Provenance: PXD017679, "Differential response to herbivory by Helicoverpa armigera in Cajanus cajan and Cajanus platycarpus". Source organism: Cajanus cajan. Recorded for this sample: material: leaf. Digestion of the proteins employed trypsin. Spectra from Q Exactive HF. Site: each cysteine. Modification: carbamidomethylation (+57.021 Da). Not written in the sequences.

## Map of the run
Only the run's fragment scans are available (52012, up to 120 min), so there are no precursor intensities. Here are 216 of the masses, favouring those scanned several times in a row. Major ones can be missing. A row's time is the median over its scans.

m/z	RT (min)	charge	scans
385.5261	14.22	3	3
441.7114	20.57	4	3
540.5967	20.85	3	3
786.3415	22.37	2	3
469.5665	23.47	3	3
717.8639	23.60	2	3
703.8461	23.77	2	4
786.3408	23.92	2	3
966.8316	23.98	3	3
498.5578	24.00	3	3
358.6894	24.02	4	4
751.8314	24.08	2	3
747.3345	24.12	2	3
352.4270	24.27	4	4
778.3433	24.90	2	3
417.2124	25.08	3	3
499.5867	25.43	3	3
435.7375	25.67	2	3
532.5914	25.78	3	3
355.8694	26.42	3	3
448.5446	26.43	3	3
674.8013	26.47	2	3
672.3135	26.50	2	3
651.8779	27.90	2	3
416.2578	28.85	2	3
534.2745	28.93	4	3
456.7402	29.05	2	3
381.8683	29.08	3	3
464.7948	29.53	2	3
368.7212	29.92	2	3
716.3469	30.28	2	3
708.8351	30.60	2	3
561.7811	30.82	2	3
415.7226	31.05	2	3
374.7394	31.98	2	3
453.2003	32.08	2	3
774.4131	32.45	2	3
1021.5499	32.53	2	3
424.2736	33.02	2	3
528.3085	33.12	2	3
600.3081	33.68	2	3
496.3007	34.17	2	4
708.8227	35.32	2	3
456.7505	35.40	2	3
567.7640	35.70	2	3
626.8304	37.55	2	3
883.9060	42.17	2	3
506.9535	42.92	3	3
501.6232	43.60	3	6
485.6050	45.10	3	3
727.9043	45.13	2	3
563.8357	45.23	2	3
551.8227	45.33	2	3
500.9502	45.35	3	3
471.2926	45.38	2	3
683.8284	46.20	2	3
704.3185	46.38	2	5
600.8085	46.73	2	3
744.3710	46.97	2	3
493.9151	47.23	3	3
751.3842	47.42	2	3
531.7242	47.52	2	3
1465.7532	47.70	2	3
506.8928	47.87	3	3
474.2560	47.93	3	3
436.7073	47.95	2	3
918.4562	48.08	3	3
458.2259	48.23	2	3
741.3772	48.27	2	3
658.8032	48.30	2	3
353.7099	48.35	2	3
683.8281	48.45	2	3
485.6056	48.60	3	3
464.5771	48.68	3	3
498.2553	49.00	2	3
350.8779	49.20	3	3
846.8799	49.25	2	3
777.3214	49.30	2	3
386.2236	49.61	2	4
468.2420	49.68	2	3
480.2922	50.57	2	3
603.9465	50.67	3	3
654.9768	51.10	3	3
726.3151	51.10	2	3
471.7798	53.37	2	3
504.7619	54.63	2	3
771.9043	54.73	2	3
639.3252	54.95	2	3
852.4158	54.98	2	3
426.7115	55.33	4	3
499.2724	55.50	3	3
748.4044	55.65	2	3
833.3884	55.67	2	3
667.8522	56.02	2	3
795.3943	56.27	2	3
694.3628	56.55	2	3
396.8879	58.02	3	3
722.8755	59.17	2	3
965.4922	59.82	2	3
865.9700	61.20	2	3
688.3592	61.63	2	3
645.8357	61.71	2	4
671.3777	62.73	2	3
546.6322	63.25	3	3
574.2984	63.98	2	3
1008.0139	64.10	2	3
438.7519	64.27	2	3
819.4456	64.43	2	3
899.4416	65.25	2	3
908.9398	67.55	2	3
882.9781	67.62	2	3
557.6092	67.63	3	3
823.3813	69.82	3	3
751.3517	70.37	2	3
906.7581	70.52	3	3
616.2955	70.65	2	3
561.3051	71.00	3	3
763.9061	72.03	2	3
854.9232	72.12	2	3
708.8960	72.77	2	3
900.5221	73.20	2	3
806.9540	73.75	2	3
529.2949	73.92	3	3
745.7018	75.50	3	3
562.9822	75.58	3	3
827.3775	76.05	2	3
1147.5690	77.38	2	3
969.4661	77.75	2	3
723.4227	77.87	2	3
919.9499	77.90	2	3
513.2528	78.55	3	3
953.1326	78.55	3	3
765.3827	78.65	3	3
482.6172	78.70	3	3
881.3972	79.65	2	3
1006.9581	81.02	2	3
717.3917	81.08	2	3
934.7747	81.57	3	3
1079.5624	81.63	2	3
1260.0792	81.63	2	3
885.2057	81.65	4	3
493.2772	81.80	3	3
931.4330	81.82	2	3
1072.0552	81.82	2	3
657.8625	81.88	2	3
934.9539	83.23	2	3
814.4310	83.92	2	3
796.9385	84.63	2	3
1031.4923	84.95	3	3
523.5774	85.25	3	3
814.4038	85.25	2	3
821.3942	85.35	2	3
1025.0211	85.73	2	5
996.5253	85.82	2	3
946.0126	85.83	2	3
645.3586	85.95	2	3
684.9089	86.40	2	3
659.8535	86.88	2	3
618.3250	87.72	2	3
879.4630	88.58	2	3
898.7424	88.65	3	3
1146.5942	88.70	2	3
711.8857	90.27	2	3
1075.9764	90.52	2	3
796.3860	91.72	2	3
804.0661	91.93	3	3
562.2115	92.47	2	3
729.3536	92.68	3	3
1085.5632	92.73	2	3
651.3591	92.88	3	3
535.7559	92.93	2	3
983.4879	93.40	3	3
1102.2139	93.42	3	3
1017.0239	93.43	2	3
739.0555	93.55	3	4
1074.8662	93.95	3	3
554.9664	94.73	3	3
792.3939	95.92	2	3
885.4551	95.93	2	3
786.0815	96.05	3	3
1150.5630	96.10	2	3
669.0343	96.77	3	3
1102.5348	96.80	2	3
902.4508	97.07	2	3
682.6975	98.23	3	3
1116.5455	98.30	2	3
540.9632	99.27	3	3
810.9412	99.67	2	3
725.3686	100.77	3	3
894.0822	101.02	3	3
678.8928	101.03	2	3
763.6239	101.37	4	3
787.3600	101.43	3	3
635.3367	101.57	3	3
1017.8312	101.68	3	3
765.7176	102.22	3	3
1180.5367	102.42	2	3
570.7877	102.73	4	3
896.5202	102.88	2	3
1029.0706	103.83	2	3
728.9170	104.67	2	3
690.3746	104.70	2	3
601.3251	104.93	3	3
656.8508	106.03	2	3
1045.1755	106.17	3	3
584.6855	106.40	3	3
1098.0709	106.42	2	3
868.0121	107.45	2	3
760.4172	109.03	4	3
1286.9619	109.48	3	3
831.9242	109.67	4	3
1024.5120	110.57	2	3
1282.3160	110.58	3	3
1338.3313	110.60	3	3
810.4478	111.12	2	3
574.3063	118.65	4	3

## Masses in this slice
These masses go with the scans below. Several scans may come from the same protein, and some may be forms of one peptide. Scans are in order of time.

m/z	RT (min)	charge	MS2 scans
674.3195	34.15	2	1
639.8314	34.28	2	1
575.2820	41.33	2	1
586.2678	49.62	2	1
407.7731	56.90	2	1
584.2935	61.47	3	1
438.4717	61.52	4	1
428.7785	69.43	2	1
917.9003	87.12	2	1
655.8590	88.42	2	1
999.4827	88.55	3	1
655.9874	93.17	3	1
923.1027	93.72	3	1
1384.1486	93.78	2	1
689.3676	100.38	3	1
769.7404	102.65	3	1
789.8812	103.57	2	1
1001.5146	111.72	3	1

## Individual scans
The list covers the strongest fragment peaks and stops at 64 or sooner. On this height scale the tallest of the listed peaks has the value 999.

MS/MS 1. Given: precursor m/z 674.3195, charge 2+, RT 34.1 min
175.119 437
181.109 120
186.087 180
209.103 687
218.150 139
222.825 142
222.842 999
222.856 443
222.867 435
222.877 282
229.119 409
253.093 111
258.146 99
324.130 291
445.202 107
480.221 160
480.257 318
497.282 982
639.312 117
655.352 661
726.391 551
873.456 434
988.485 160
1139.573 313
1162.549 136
Top candidate: ANSSDFAGTPPQR
Probability: 99%
Marked peaks: y1 (175.119), b2 (186.087), y4-NH3 (480.257), y4 (497.282), y6 (655.352), y7 (726.391), y8 (873.456), y9 (988.485), y11 (1162.549)

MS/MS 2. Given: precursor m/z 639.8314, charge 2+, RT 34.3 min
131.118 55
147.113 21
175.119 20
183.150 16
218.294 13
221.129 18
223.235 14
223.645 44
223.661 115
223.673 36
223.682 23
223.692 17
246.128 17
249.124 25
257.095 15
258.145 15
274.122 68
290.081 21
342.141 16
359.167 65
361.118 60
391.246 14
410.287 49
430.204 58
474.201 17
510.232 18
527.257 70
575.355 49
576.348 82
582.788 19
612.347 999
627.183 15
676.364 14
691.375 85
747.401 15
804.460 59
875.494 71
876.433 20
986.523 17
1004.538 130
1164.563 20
Top candidate: ICEAIDSSVRK at M+1
Probability: 99%
Marked peaks: y1 (147.113), a2 (246.128), b2 (274.122), internal CEA (361.118), b4 (474.201), y5 (576.348), y10++ (582.788), y6 (691.375), y7 (804.460), y8 (875.494), y9-H2O (986.523), y9 (1004.538), y10 (1164.563)

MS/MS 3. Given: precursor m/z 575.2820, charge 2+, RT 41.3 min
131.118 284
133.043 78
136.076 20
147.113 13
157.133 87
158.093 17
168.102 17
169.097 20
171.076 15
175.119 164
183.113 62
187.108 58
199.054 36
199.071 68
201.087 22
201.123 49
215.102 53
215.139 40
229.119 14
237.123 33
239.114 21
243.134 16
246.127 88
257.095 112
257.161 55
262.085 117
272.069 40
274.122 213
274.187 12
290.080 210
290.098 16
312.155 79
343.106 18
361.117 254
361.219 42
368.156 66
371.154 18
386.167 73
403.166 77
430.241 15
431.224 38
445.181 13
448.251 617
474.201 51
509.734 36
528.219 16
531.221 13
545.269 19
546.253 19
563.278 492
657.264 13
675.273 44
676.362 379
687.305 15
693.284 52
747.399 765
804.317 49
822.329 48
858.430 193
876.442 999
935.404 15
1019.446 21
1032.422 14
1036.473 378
Top candidate: ICEAIDSSVR
Probability: 99%
Marked peaks: immonium C(cam) (133.043), y1-NH3 (158.093), internal SV-H2O (169.097), y1 (175.119), internal SV (187.108), internal EA (201.087), internal ID-CO (201.123), internal ID (229.119), a2 (246.127), y2-NH3 (257.161), internal CE-CO (262.085), internal CE-H2O (272.069), b2 (274.122), y2 (274.187), internal CE (290.080), internal DSS (290.098), internal CEA-H2O (343.106), internal CEA (361.117), y3 (361.219), b3 (403.166), y4-H2O (430.241), y4-NH3 (431.224), y4 (448.251), b4 (474.201), y9-H2O++ (509.734), y5-H2O (545.269), y5-NH3 (546.253), y5 (563.278), y6 (676.362), y7 (747.399), y8-H2O (858.430), y8 (876.442), y9-NH3 (1019.446), y9 (1036.473)

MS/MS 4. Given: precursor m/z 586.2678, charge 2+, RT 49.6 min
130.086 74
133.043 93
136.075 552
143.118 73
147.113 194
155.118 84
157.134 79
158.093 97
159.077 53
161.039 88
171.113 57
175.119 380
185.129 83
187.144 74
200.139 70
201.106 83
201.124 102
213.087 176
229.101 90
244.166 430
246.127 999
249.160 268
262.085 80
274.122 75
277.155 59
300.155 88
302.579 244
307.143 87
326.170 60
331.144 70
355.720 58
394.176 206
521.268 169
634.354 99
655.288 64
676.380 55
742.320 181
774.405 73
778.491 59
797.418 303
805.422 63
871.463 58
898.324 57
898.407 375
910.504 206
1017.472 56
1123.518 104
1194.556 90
Top candidate: CIGVSNFSCK
Probability: 99%
Marked peaks: y1-NH3 (130.086), a1 (133.043), y1 (147.113), a2 (246.127), b2 (274.122), y2 (307.143), b3 (331.144), y3 (394.176), y5 (655.288), y6 (742.320), y8 (898.407)

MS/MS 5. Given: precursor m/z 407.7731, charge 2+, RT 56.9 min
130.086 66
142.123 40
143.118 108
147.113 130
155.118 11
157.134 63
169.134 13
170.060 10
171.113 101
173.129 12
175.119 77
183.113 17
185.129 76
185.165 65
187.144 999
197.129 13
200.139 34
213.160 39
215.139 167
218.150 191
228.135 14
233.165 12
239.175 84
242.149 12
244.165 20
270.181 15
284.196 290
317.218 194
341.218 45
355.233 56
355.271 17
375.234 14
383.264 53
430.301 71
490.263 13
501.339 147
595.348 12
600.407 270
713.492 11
Top candidate: TLVAIVAK
Probability: 99%
Marked peaks: y1-NH3 (130.086), internal VA-CO (143.118), y1 (147.113), internal AI-CO (157.134), internal VA (171.113), internal AI (185.129), internal LV-CO (185.165), a2 (187.144), b2-H2O (197.129), y2-H2O (200.139), internal LV (213.160), b2 (215.139), y2 (218.150), internal LVA (284.196), y3 (317.218), internal AIVA (355.233), internal VAIV (383.264), y4 (430.301), y5 (501.339), y6 (600.407), y7 (713.492)

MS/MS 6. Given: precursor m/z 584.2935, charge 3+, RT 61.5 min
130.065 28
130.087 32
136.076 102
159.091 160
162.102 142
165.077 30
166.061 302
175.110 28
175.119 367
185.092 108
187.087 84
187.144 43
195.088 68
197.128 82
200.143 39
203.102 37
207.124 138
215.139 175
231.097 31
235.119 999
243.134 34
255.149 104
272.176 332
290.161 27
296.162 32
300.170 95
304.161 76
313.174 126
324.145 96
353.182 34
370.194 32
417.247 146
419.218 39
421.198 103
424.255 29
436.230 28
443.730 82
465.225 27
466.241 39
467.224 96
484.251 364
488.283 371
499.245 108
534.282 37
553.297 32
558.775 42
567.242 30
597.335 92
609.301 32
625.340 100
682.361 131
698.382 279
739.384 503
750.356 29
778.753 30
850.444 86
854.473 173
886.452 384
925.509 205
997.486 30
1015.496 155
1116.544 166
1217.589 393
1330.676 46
Top candidate: PHWITTEFGGHAIER
Probability: 99%
Marked peaks: immonium W (159.091), y1 (175.119), internal TT-H2O (185.092), internal IT-CO (187.144), internal GH (195.088), internal IT-H2O (197.128), internal TT (203.102), a2 (207.124), internal IT (215.139), internal TE (231.097), b2 (235.119), internal IE (243.134), internal WI-CO (272.176), internal WI (300.170), y2 (304.161), y5++ (313.174), internal HW (324.145), y7++ (370.194), y3 (417.247), b3 (421.198), y8++ (443.730), y4 (488.283), y9-H2O++ (499.245), b4 (534.282), y10++ (558.775), y11++ (609.301), y5 (625.340), y6 (682.361), y7 (739.384), y8 (886.452), y9-H2O (997.486), y9 (1015.496), y10 (1116.544), y11 (1217.589), y12 (1330.676)

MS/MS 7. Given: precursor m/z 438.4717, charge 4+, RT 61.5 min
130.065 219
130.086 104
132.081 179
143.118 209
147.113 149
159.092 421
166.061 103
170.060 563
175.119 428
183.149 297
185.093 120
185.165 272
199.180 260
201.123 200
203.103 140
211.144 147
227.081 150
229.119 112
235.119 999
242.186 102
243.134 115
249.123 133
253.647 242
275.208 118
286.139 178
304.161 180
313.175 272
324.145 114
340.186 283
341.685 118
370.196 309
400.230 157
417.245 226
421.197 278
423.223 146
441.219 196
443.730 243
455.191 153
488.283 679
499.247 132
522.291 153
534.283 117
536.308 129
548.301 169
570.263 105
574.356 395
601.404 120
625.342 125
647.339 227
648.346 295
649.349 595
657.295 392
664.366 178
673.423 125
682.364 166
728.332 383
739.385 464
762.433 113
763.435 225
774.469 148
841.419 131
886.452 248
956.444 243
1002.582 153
Same neutral mass as scan 6, in a different charge state and at about the same time. Recurring here: that scan's y4, y5, y5++, y6, y7, y7++, y8 and y8++.
Top candidate: PHWITTEFGGHAIER
Probability: 99%
Marked peaks: immonium W (159.092), y1 (175.119), b2 (235.119), y2 (304.161), y5++ (313.175), y6++ (341.685), y7++ (370.196), y3 (417.245), b3 (421.197), y8++ (443.730), y4 (488.283), y9-H2O++ (499.247), b4 (534.283), y5 (625.342), y6 (682.364), y7 (739.385), y8 (886.452)

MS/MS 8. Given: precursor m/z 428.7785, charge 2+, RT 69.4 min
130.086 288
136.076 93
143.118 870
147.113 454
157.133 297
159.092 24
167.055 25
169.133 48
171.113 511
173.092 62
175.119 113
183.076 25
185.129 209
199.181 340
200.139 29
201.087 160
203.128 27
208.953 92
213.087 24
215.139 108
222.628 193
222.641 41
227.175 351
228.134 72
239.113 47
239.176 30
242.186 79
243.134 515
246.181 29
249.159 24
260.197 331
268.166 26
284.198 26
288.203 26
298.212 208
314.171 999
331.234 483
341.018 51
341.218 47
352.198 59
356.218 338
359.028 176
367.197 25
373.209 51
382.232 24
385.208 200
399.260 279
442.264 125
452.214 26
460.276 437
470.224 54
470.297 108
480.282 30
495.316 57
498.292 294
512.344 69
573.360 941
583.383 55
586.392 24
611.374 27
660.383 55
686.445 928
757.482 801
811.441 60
Top candidate: VAILEAIK
Probability: 99%
Marked peaks: y1-NH3 (130.086), a2 (143.118), y1 (147.113), internal AI-CO (157.133), b2 (171.113), internal EA-CO (173.092), internal EA-H2O (183.076), internal AI (185.129), internal IL-CO (199.181), internal EA (201.087), internal LE-CO (215.139), internal IL (227.175), y2-H2O (242.186), internal LE (243.134), y2 (260.197), b3 (284.198), internal AIL (298.212), internal LEA (314.171), y3 (331.234), internal ILE (356.218), y4-H2O (442.264), y4 (460.276), y5 (573.360), y6 (686.445), y7 (757.482)

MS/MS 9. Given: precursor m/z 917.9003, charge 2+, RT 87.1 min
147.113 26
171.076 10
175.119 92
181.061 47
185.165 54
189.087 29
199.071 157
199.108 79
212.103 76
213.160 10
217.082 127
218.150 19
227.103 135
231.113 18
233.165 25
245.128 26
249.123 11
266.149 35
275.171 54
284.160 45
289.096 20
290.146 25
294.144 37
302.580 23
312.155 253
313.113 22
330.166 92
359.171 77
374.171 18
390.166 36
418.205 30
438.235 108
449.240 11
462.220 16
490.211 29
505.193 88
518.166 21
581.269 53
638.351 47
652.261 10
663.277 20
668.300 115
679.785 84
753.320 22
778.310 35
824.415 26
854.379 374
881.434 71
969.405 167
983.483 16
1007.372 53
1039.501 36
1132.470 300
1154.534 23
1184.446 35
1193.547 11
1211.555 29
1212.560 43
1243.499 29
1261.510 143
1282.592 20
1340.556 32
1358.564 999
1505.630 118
Top candidate: ESIFPEYDWSYQDR
Probability: 99%
Marked peaks: y1 (175.119), a2 (189.087), b2-H2O (199.071), internal PE-CO (199.108), b2 (217.082), internal PE (227.103), internal FP (245.128), y2 (290.146), b3-H2O (312.155), b3 (330.166), internal FPE (374.171), internal PEY (390.166), y3 (418.205), internal PEYD (505.193), y4 (581.269), y5 (668.300), y10++ (679.785), y11++ (753.320), y6 (854.379), y7 (969.405), y8 (1132.470), y9-H2O (1243.499), y9 (1261.510), y10-H2O (1340.556), y10 (1358.564), y11 (1505.630)

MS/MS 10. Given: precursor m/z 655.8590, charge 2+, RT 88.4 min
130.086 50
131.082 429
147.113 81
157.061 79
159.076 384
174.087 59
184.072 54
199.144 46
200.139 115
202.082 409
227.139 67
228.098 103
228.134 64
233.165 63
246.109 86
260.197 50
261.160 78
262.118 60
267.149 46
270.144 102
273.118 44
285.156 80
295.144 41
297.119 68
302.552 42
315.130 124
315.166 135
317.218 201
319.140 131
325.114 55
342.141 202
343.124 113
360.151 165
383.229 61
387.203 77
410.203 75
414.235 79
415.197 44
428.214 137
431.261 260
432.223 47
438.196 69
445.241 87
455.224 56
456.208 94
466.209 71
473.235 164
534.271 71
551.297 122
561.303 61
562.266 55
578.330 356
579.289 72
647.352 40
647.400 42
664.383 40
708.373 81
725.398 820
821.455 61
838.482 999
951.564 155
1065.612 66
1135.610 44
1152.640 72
Top candidate: SASNIIFFNGLK
Probability: 99%
Marked peaks: y1-NH3 (130.086), a2 (131.082), y1 (147.113), b2 (159.076), internal SN-CO (174.087), internal SN-H2O (184.072), internal NI-CO (200.139), internal SN (202.082), b3-H2O (228.098), internal NI (228.134), internal IF-CO (233.165), b3 (246.109), y2 (260.197), internal IF (261.160), internal FN (262.118), internal FF-CO (267.149), internal ASN (273.118), internal NGL (285.156), internal FF (295.144), internal SNI (315.166), y3 (317.218), internal FNG (319.140), b4-H2O (342.141), b4-NH3 (343.124), b4 (360.151), y4-NH3 (414.235), y4 (431.261), internal FNGL (432.223), a5 (445.241), b5-H2O (455.224), b5-NH3 (456.208), internal FFNG (466.209), b5 (473.235), y5-NH3 (561.303), y5 (578.330), precursor-NH3++ (647.352), y6-NH3 (708.373), y6 (725.398), y7-NH3 (821.455), y7 (838.482), y8 (951.564), y9 (1065.612), y10-NH3 (1135.610), y10 (1152.640)

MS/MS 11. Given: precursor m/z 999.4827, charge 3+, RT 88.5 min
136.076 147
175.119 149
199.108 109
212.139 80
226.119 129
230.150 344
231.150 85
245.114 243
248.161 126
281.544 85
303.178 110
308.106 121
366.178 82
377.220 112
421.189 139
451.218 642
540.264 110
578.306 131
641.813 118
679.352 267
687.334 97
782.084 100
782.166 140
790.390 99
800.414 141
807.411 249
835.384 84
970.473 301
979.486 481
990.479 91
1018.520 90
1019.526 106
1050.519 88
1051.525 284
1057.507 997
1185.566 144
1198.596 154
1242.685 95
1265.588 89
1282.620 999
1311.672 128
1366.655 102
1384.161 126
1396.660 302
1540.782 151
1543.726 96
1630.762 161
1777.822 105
Top candidate: TKFFTQTLDHFSFNPQSYQTFQQR
Probability: 99%
Marked peaks: immonium Y (136.076), y1 (175.119), b2-H2O (212.139), internal PQ (226.119), b2 (230.150), y2 (303.178), internal LDH (366.178), b3 (377.220), y4 (578.306), y10++ (641.813), y5 (679.352), y6-NH3 (790.390), y6 (807.411), y7 (970.473), y8 (1057.507), y9 (1185.566), y10-NH3 (1265.588), y10 (1282.620), y22++ (1384.161), y11 (1396.660), y12 (1543.726), y13 (1630.762), y14 (1777.822)

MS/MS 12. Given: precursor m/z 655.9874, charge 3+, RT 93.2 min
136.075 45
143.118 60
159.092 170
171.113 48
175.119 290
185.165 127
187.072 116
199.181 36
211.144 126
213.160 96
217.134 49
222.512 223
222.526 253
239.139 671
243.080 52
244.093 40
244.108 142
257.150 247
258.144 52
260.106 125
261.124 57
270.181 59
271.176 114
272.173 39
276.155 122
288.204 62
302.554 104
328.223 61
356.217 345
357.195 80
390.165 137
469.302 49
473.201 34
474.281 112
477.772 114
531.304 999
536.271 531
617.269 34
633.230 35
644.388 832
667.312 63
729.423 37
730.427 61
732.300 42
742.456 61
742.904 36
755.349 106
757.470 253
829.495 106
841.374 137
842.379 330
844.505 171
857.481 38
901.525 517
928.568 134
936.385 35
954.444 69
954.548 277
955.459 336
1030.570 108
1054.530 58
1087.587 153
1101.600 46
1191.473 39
Top candidate: VCKNDDFGEGSLIGWLR
Probability: 99%
Marked peaks: internal IG-CO (143.118), immonium W (159.092), internal IG (171.113), y1 (175.119), internal GE (187.072), internal GEG (244.093), internal GW (244.108), internal GSL (258.144), b2 (260.106), y2-NH3 (271.176), y2 (288.204), internal IGW (357.195), internal KNDD (473.201), y3 (474.281), y4 (531.304), b5 (617.269), y5 (644.388), b6 (732.300), y6 (757.470), y7 (844.505), y8 (901.525), b8 (936.385), y9 (1030.570), y10 (1087.587), b11-H2O (1191.473)

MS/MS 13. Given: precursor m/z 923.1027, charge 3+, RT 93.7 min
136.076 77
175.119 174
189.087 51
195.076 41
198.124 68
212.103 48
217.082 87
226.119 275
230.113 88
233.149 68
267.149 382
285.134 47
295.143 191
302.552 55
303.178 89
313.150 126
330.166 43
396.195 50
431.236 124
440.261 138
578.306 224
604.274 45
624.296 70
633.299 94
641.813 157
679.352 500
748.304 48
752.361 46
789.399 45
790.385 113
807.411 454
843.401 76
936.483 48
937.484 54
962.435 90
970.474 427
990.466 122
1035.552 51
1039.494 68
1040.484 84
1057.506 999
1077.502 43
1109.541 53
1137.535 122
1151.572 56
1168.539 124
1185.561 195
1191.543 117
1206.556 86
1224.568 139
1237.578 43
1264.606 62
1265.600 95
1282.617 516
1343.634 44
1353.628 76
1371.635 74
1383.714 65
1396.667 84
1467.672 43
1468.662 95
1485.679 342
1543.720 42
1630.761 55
Relative to scan 11, this peptide measures about 229.14 Da lighter. The peaks in common include scan 11's y7, y8, y9, y10, y10++, y11, y12 and y13.
Top candidate: FFTQTLDHFSFNPQSYQTFQQR
Probability: 99%
Marked peaks: immonium Y (136.076), y1 (175.119), internal PQ-CO (198.124), internal NP (212.103), internal PQ (226.119), internal TQ (230.113), a2 (267.149), internal HF (285.134), b2 (295.143), y2 (303.178), internal PQS (313.150), internal TLD (330.166), b3 (396.195), y3 (431.236), y4 (578.306), b10-NH3++ (604.274), y10-NH3++ (633.299), y10++ (641.813), y5 (679.352), y6-H2O (789.399), y6-NH3 (790.385), y6 (807.411), y7 (970.474), b8 (990.466), y8-H2O (1039.494), y8-NH3 (1040.484), y8 (1057.506), a9 (1109.541), b9 (1137.535), y9-NH3 (1168.539), y9 (1185.561), b10-H2O (1206.556), b10 (1224.568), y10-H2O (1264.606), y10-NH3 (1265.600), y10 (1282.617), a11 (1343.634), b11-H2O (1353.628), b11 (1371.635), y11 (1396.667), b12-H2O (1467.672), b12-NH3 (1468.662), b12 (1485.679), y12 (1543.720), y13 (1630.761)

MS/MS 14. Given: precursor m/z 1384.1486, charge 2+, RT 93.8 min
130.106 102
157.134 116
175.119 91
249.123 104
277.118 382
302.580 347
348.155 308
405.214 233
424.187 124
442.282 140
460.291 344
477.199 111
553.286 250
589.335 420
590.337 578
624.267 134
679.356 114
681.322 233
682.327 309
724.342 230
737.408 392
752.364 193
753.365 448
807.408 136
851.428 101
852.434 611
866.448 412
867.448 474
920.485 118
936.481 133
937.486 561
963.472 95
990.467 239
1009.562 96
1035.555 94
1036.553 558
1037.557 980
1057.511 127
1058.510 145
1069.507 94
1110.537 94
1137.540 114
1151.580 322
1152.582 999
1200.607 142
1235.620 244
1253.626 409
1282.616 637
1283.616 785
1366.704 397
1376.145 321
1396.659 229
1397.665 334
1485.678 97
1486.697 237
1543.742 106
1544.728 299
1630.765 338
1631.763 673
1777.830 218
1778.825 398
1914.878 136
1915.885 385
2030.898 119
Same neutral mass as scan 13, in a different charge state and at about the same time. Shared peaks include scan 13's y1, y5, y6, y8, y10, y11, y12 and y13.
Top candidate: FFTQTLDHFSFNPQSYQTFQQR
Probability: 90%
Marked peaks: y1 (175.119), y5 (679.356), y6 (807.408), b8 (990.467), y8 (1057.511), y8 isotope (1058.510), b9 (1137.540), y10 (1282.616), y10 isotope (1283.616), y11 (1396.659), y11 isotope (1397.665), b12 (1485.678), y12 (1543.742), y13 (1630.765), y14 (1777.830), y14 isotope (1778.825), y15 (1914.878)

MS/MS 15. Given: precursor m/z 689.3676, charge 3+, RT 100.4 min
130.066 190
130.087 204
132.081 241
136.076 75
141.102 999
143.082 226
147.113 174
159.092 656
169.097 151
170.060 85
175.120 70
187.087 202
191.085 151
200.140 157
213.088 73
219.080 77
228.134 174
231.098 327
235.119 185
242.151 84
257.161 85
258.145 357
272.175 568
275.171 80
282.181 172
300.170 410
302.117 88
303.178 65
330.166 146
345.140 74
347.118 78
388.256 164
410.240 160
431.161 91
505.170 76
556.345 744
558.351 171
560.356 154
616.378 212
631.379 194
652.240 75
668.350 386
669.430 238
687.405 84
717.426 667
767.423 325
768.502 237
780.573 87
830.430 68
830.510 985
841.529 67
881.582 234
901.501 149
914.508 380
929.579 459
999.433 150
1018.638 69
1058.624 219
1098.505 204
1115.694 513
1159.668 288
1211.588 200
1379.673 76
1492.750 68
Top candidate: LWCTENFPHLVLPALQK
Probability: 99%
Marked peaks: y1-NH3 (130.087), y1 (147.113), immonium W (159.092), y2-H2O (257.161), y2-NH3 (258.145), a2 (272.175), y2 (275.171), internal LPA (282.181), b2 (300.170), internal TEN (345.140), y3 (388.256), internal PALQ (410.240), internal CTEN (505.170), y5 (556.345), y10++ (558.351), internal PHLVL (560.356), y6 (669.430), y7 (768.502), y8 (881.582), y9 (1018.638), y10 (1115.694), b12-H2O (1492.750)

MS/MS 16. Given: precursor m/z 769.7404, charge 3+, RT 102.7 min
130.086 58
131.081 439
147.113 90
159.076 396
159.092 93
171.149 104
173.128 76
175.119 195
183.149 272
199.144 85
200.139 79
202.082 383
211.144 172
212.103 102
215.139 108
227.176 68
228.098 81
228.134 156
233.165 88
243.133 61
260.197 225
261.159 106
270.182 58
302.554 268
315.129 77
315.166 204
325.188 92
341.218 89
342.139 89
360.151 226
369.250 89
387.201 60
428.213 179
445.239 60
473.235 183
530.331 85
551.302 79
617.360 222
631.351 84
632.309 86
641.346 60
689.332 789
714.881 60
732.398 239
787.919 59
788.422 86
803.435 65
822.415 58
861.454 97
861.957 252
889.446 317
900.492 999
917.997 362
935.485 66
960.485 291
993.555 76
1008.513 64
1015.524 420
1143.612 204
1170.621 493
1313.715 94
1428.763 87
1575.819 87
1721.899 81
Compared with scan 10, the neutral mass is about 996.50 Da heavier. Recurring here: scan 10's b2, b4, b5, y1 and y2. Moved by the same mass: that scan's y3 to 1313.715 (y13 here), y6 to 1721.899 (y16 here).
Top candidate: SASNIIFFNGLKDPWSGGGVLK
Probability: 99%
Marked peaks: y1-NH3 (130.086), a2 (131.081), y1 (147.113), b2 (159.076), immonium W (159.092), internal NI-CO (200.139), internal SN (202.082), internal II (227.176), b3-H2O (228.098), internal NI (228.134), internal IF-CO (233.165), y2 (260.197), internal IF (261.159), internal GVL (270.182), internal SNI (315.166), internal NII (341.218), b4-H2O (342.139), b4 (360.151), a5 (445.239), b5 (473.235), y6 (530.331), y7 (617.360), y15++ (787.919), y15++ isotope (788.422), y8 (803.435), y16++ (861.454), b16++ (889.446), y9 (900.492), y17++ (917.997), y10 (1015.524), y11 (1143.612), y13 (1313.715), y16 (1721.899)

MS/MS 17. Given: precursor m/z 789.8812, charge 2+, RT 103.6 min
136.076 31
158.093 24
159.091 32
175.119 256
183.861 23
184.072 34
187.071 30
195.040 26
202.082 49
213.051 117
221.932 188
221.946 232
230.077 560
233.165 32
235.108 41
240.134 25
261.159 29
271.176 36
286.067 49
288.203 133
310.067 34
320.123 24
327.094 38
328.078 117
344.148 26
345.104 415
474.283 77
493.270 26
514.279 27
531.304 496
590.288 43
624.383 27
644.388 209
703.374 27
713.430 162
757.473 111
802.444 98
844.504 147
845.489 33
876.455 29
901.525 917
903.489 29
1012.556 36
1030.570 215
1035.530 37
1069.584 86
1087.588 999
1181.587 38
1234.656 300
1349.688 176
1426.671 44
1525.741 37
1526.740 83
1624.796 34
Relative to scan 12, the neutral mass is about 387.19 Da lighter. Recurring here: that scan's y3, y4, y5, y6, y7, y8, y9 and y10. Shifted by that mass: scan 12's b5 to 230.077 (b2 here), b6 to 345.104 (b3 here).
Top candidate: NDDFGEGSLIGWLR
Probability: 99%
Marked peaks: y1-NH3 (158.093), immonium W (159.091), y1 (175.119), internal GE (187.071), a2 (202.082), b2-NH3 (213.051), b2 (230.077), y2-NH3 (271.176), y2 (288.203), internal DFG (320.123), b3-H2O (327.094), b3-NH3 (328.078), b3 (345.104), y3 (474.283), y4-NH3 (514.279), y4 (531.304), y5 (644.388), y6 (757.473), y7 (844.504), y8 (901.525), y9-H2O (1012.556), y9 (1030.570), y10-H2O (1069.584), y10 (1087.588), y11 (1234.656), y12 (1349.688)

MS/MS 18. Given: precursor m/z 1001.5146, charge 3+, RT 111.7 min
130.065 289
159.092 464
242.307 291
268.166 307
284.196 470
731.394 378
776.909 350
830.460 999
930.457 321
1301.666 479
Top candidate: GIIVTAYSPLGAPGSMWGSNNVVDNELLK
Probability: 60%
Also possible: something unlisted (prob. 40%)
Marked peaks: immonium W (159.092), internal PLG (268.166), b3 (284.196), y6 (731.394), y7 (830.460), y17++ (930.457), y12 (1301.666)

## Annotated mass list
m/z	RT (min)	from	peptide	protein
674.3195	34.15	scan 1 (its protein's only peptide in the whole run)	ANSSDFAGTPPQR	RING finger protein B (A0A151QY65) (rests on one peptide)
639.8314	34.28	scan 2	ICEAIDSSVRK at M+1	Lysosomal Pro-X carboxypeptidase (A0A151S1A0)
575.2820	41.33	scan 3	ICEAIDSSVR	Lysosomal Pro-X carboxypeptidase (A0A151S1A0)
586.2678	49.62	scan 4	CIGVSNFSCK	NAD(P)H-dependent 6'-deoxychalcone synthase (A0A151QMS2)
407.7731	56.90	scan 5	TLVAIVAK	Lysosomal Pro-X carboxypeptidase (A0A151S1A0)
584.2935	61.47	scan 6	PHWITTEFGGHAIER	Lysosomal Pro-X carboxypeptidase (A0A151S1A0)
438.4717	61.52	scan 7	PHWITTEFGGHAIER	Lysosomal Pro-X carboxypeptidase (A0A151S1A0)
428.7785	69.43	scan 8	VAILEAIK	NAD(P)H-dependent 6'-deoxychalcone synthase (A0A151QMS2)
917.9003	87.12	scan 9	ESIFPEYDWSYQDR	Lysosomal Pro-X carboxypeptidase (A0A151S1A0)
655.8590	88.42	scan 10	SASNIIFFNGLK	Lysosomal Pro-X carboxypeptidase (A0A151S1A0)
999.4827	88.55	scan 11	TKFFTQTLDHFSFNPQSYQTFQQR	Lysosomal Pro-X carboxypeptidase (A0A151S1A0)
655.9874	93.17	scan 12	VCKNDDFGEGSLIGWLR	Lysosomal Pro-X carboxypeptidase (A0A151S1A0)
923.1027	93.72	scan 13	FFTQTLDHFSFNPQSYQTFQQR	Lysosomal Pro-X carboxypeptidase (A0A151S1A0)
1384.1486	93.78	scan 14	FFTQTLDHFSFNPQSYQTFQQR	Lysosomal Pro-X carboxypeptidase (A0A151S1A0)
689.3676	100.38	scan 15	LWCTENFPHLVLPALQK	NAD(P)H-dependent 6'-deoxychalcone synthase (A0A151QMS2)
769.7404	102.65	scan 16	SASNIIFFNGLKDPWSGGGVLK	Lysosomal Pro-X carboxypeptidase (A0A151S1A0)
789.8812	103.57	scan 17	NDDFGEGSLIGWLR	Lysosomal Pro-X carboxypeptidase (A0A151S1A0)
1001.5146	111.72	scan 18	GIIVTAYSPLGAPGSMWGSNNVVDNELLK (uncertain)	NAD(P)H-dependent 6'-deoxychalcone synthase (A0A151QMS2), if the peptide is right

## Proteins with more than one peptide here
- Scans 2, 3, 5, 6, 7, 9, 10, 11, 12, 13, 14, 16 and 17: 11 peptides of Lysosomal Pro-X carboxypeptidase (KK1_029743, A0A151S1A0). These scans cover residues 56-79, 275-291, 320-330, 386-399, 413-427, 432-453 and 458-465 of its 510 residues.
- Scans 4, 8 and 15: 3 peptides of NAD(P)H-dependent 6'-deoxychalcone synthase (KK1_048037, A0A151QMS2). These scans cover residues 38-45, 88-104 and 162-171 of its 343 residues. Scan 18 may belong here too.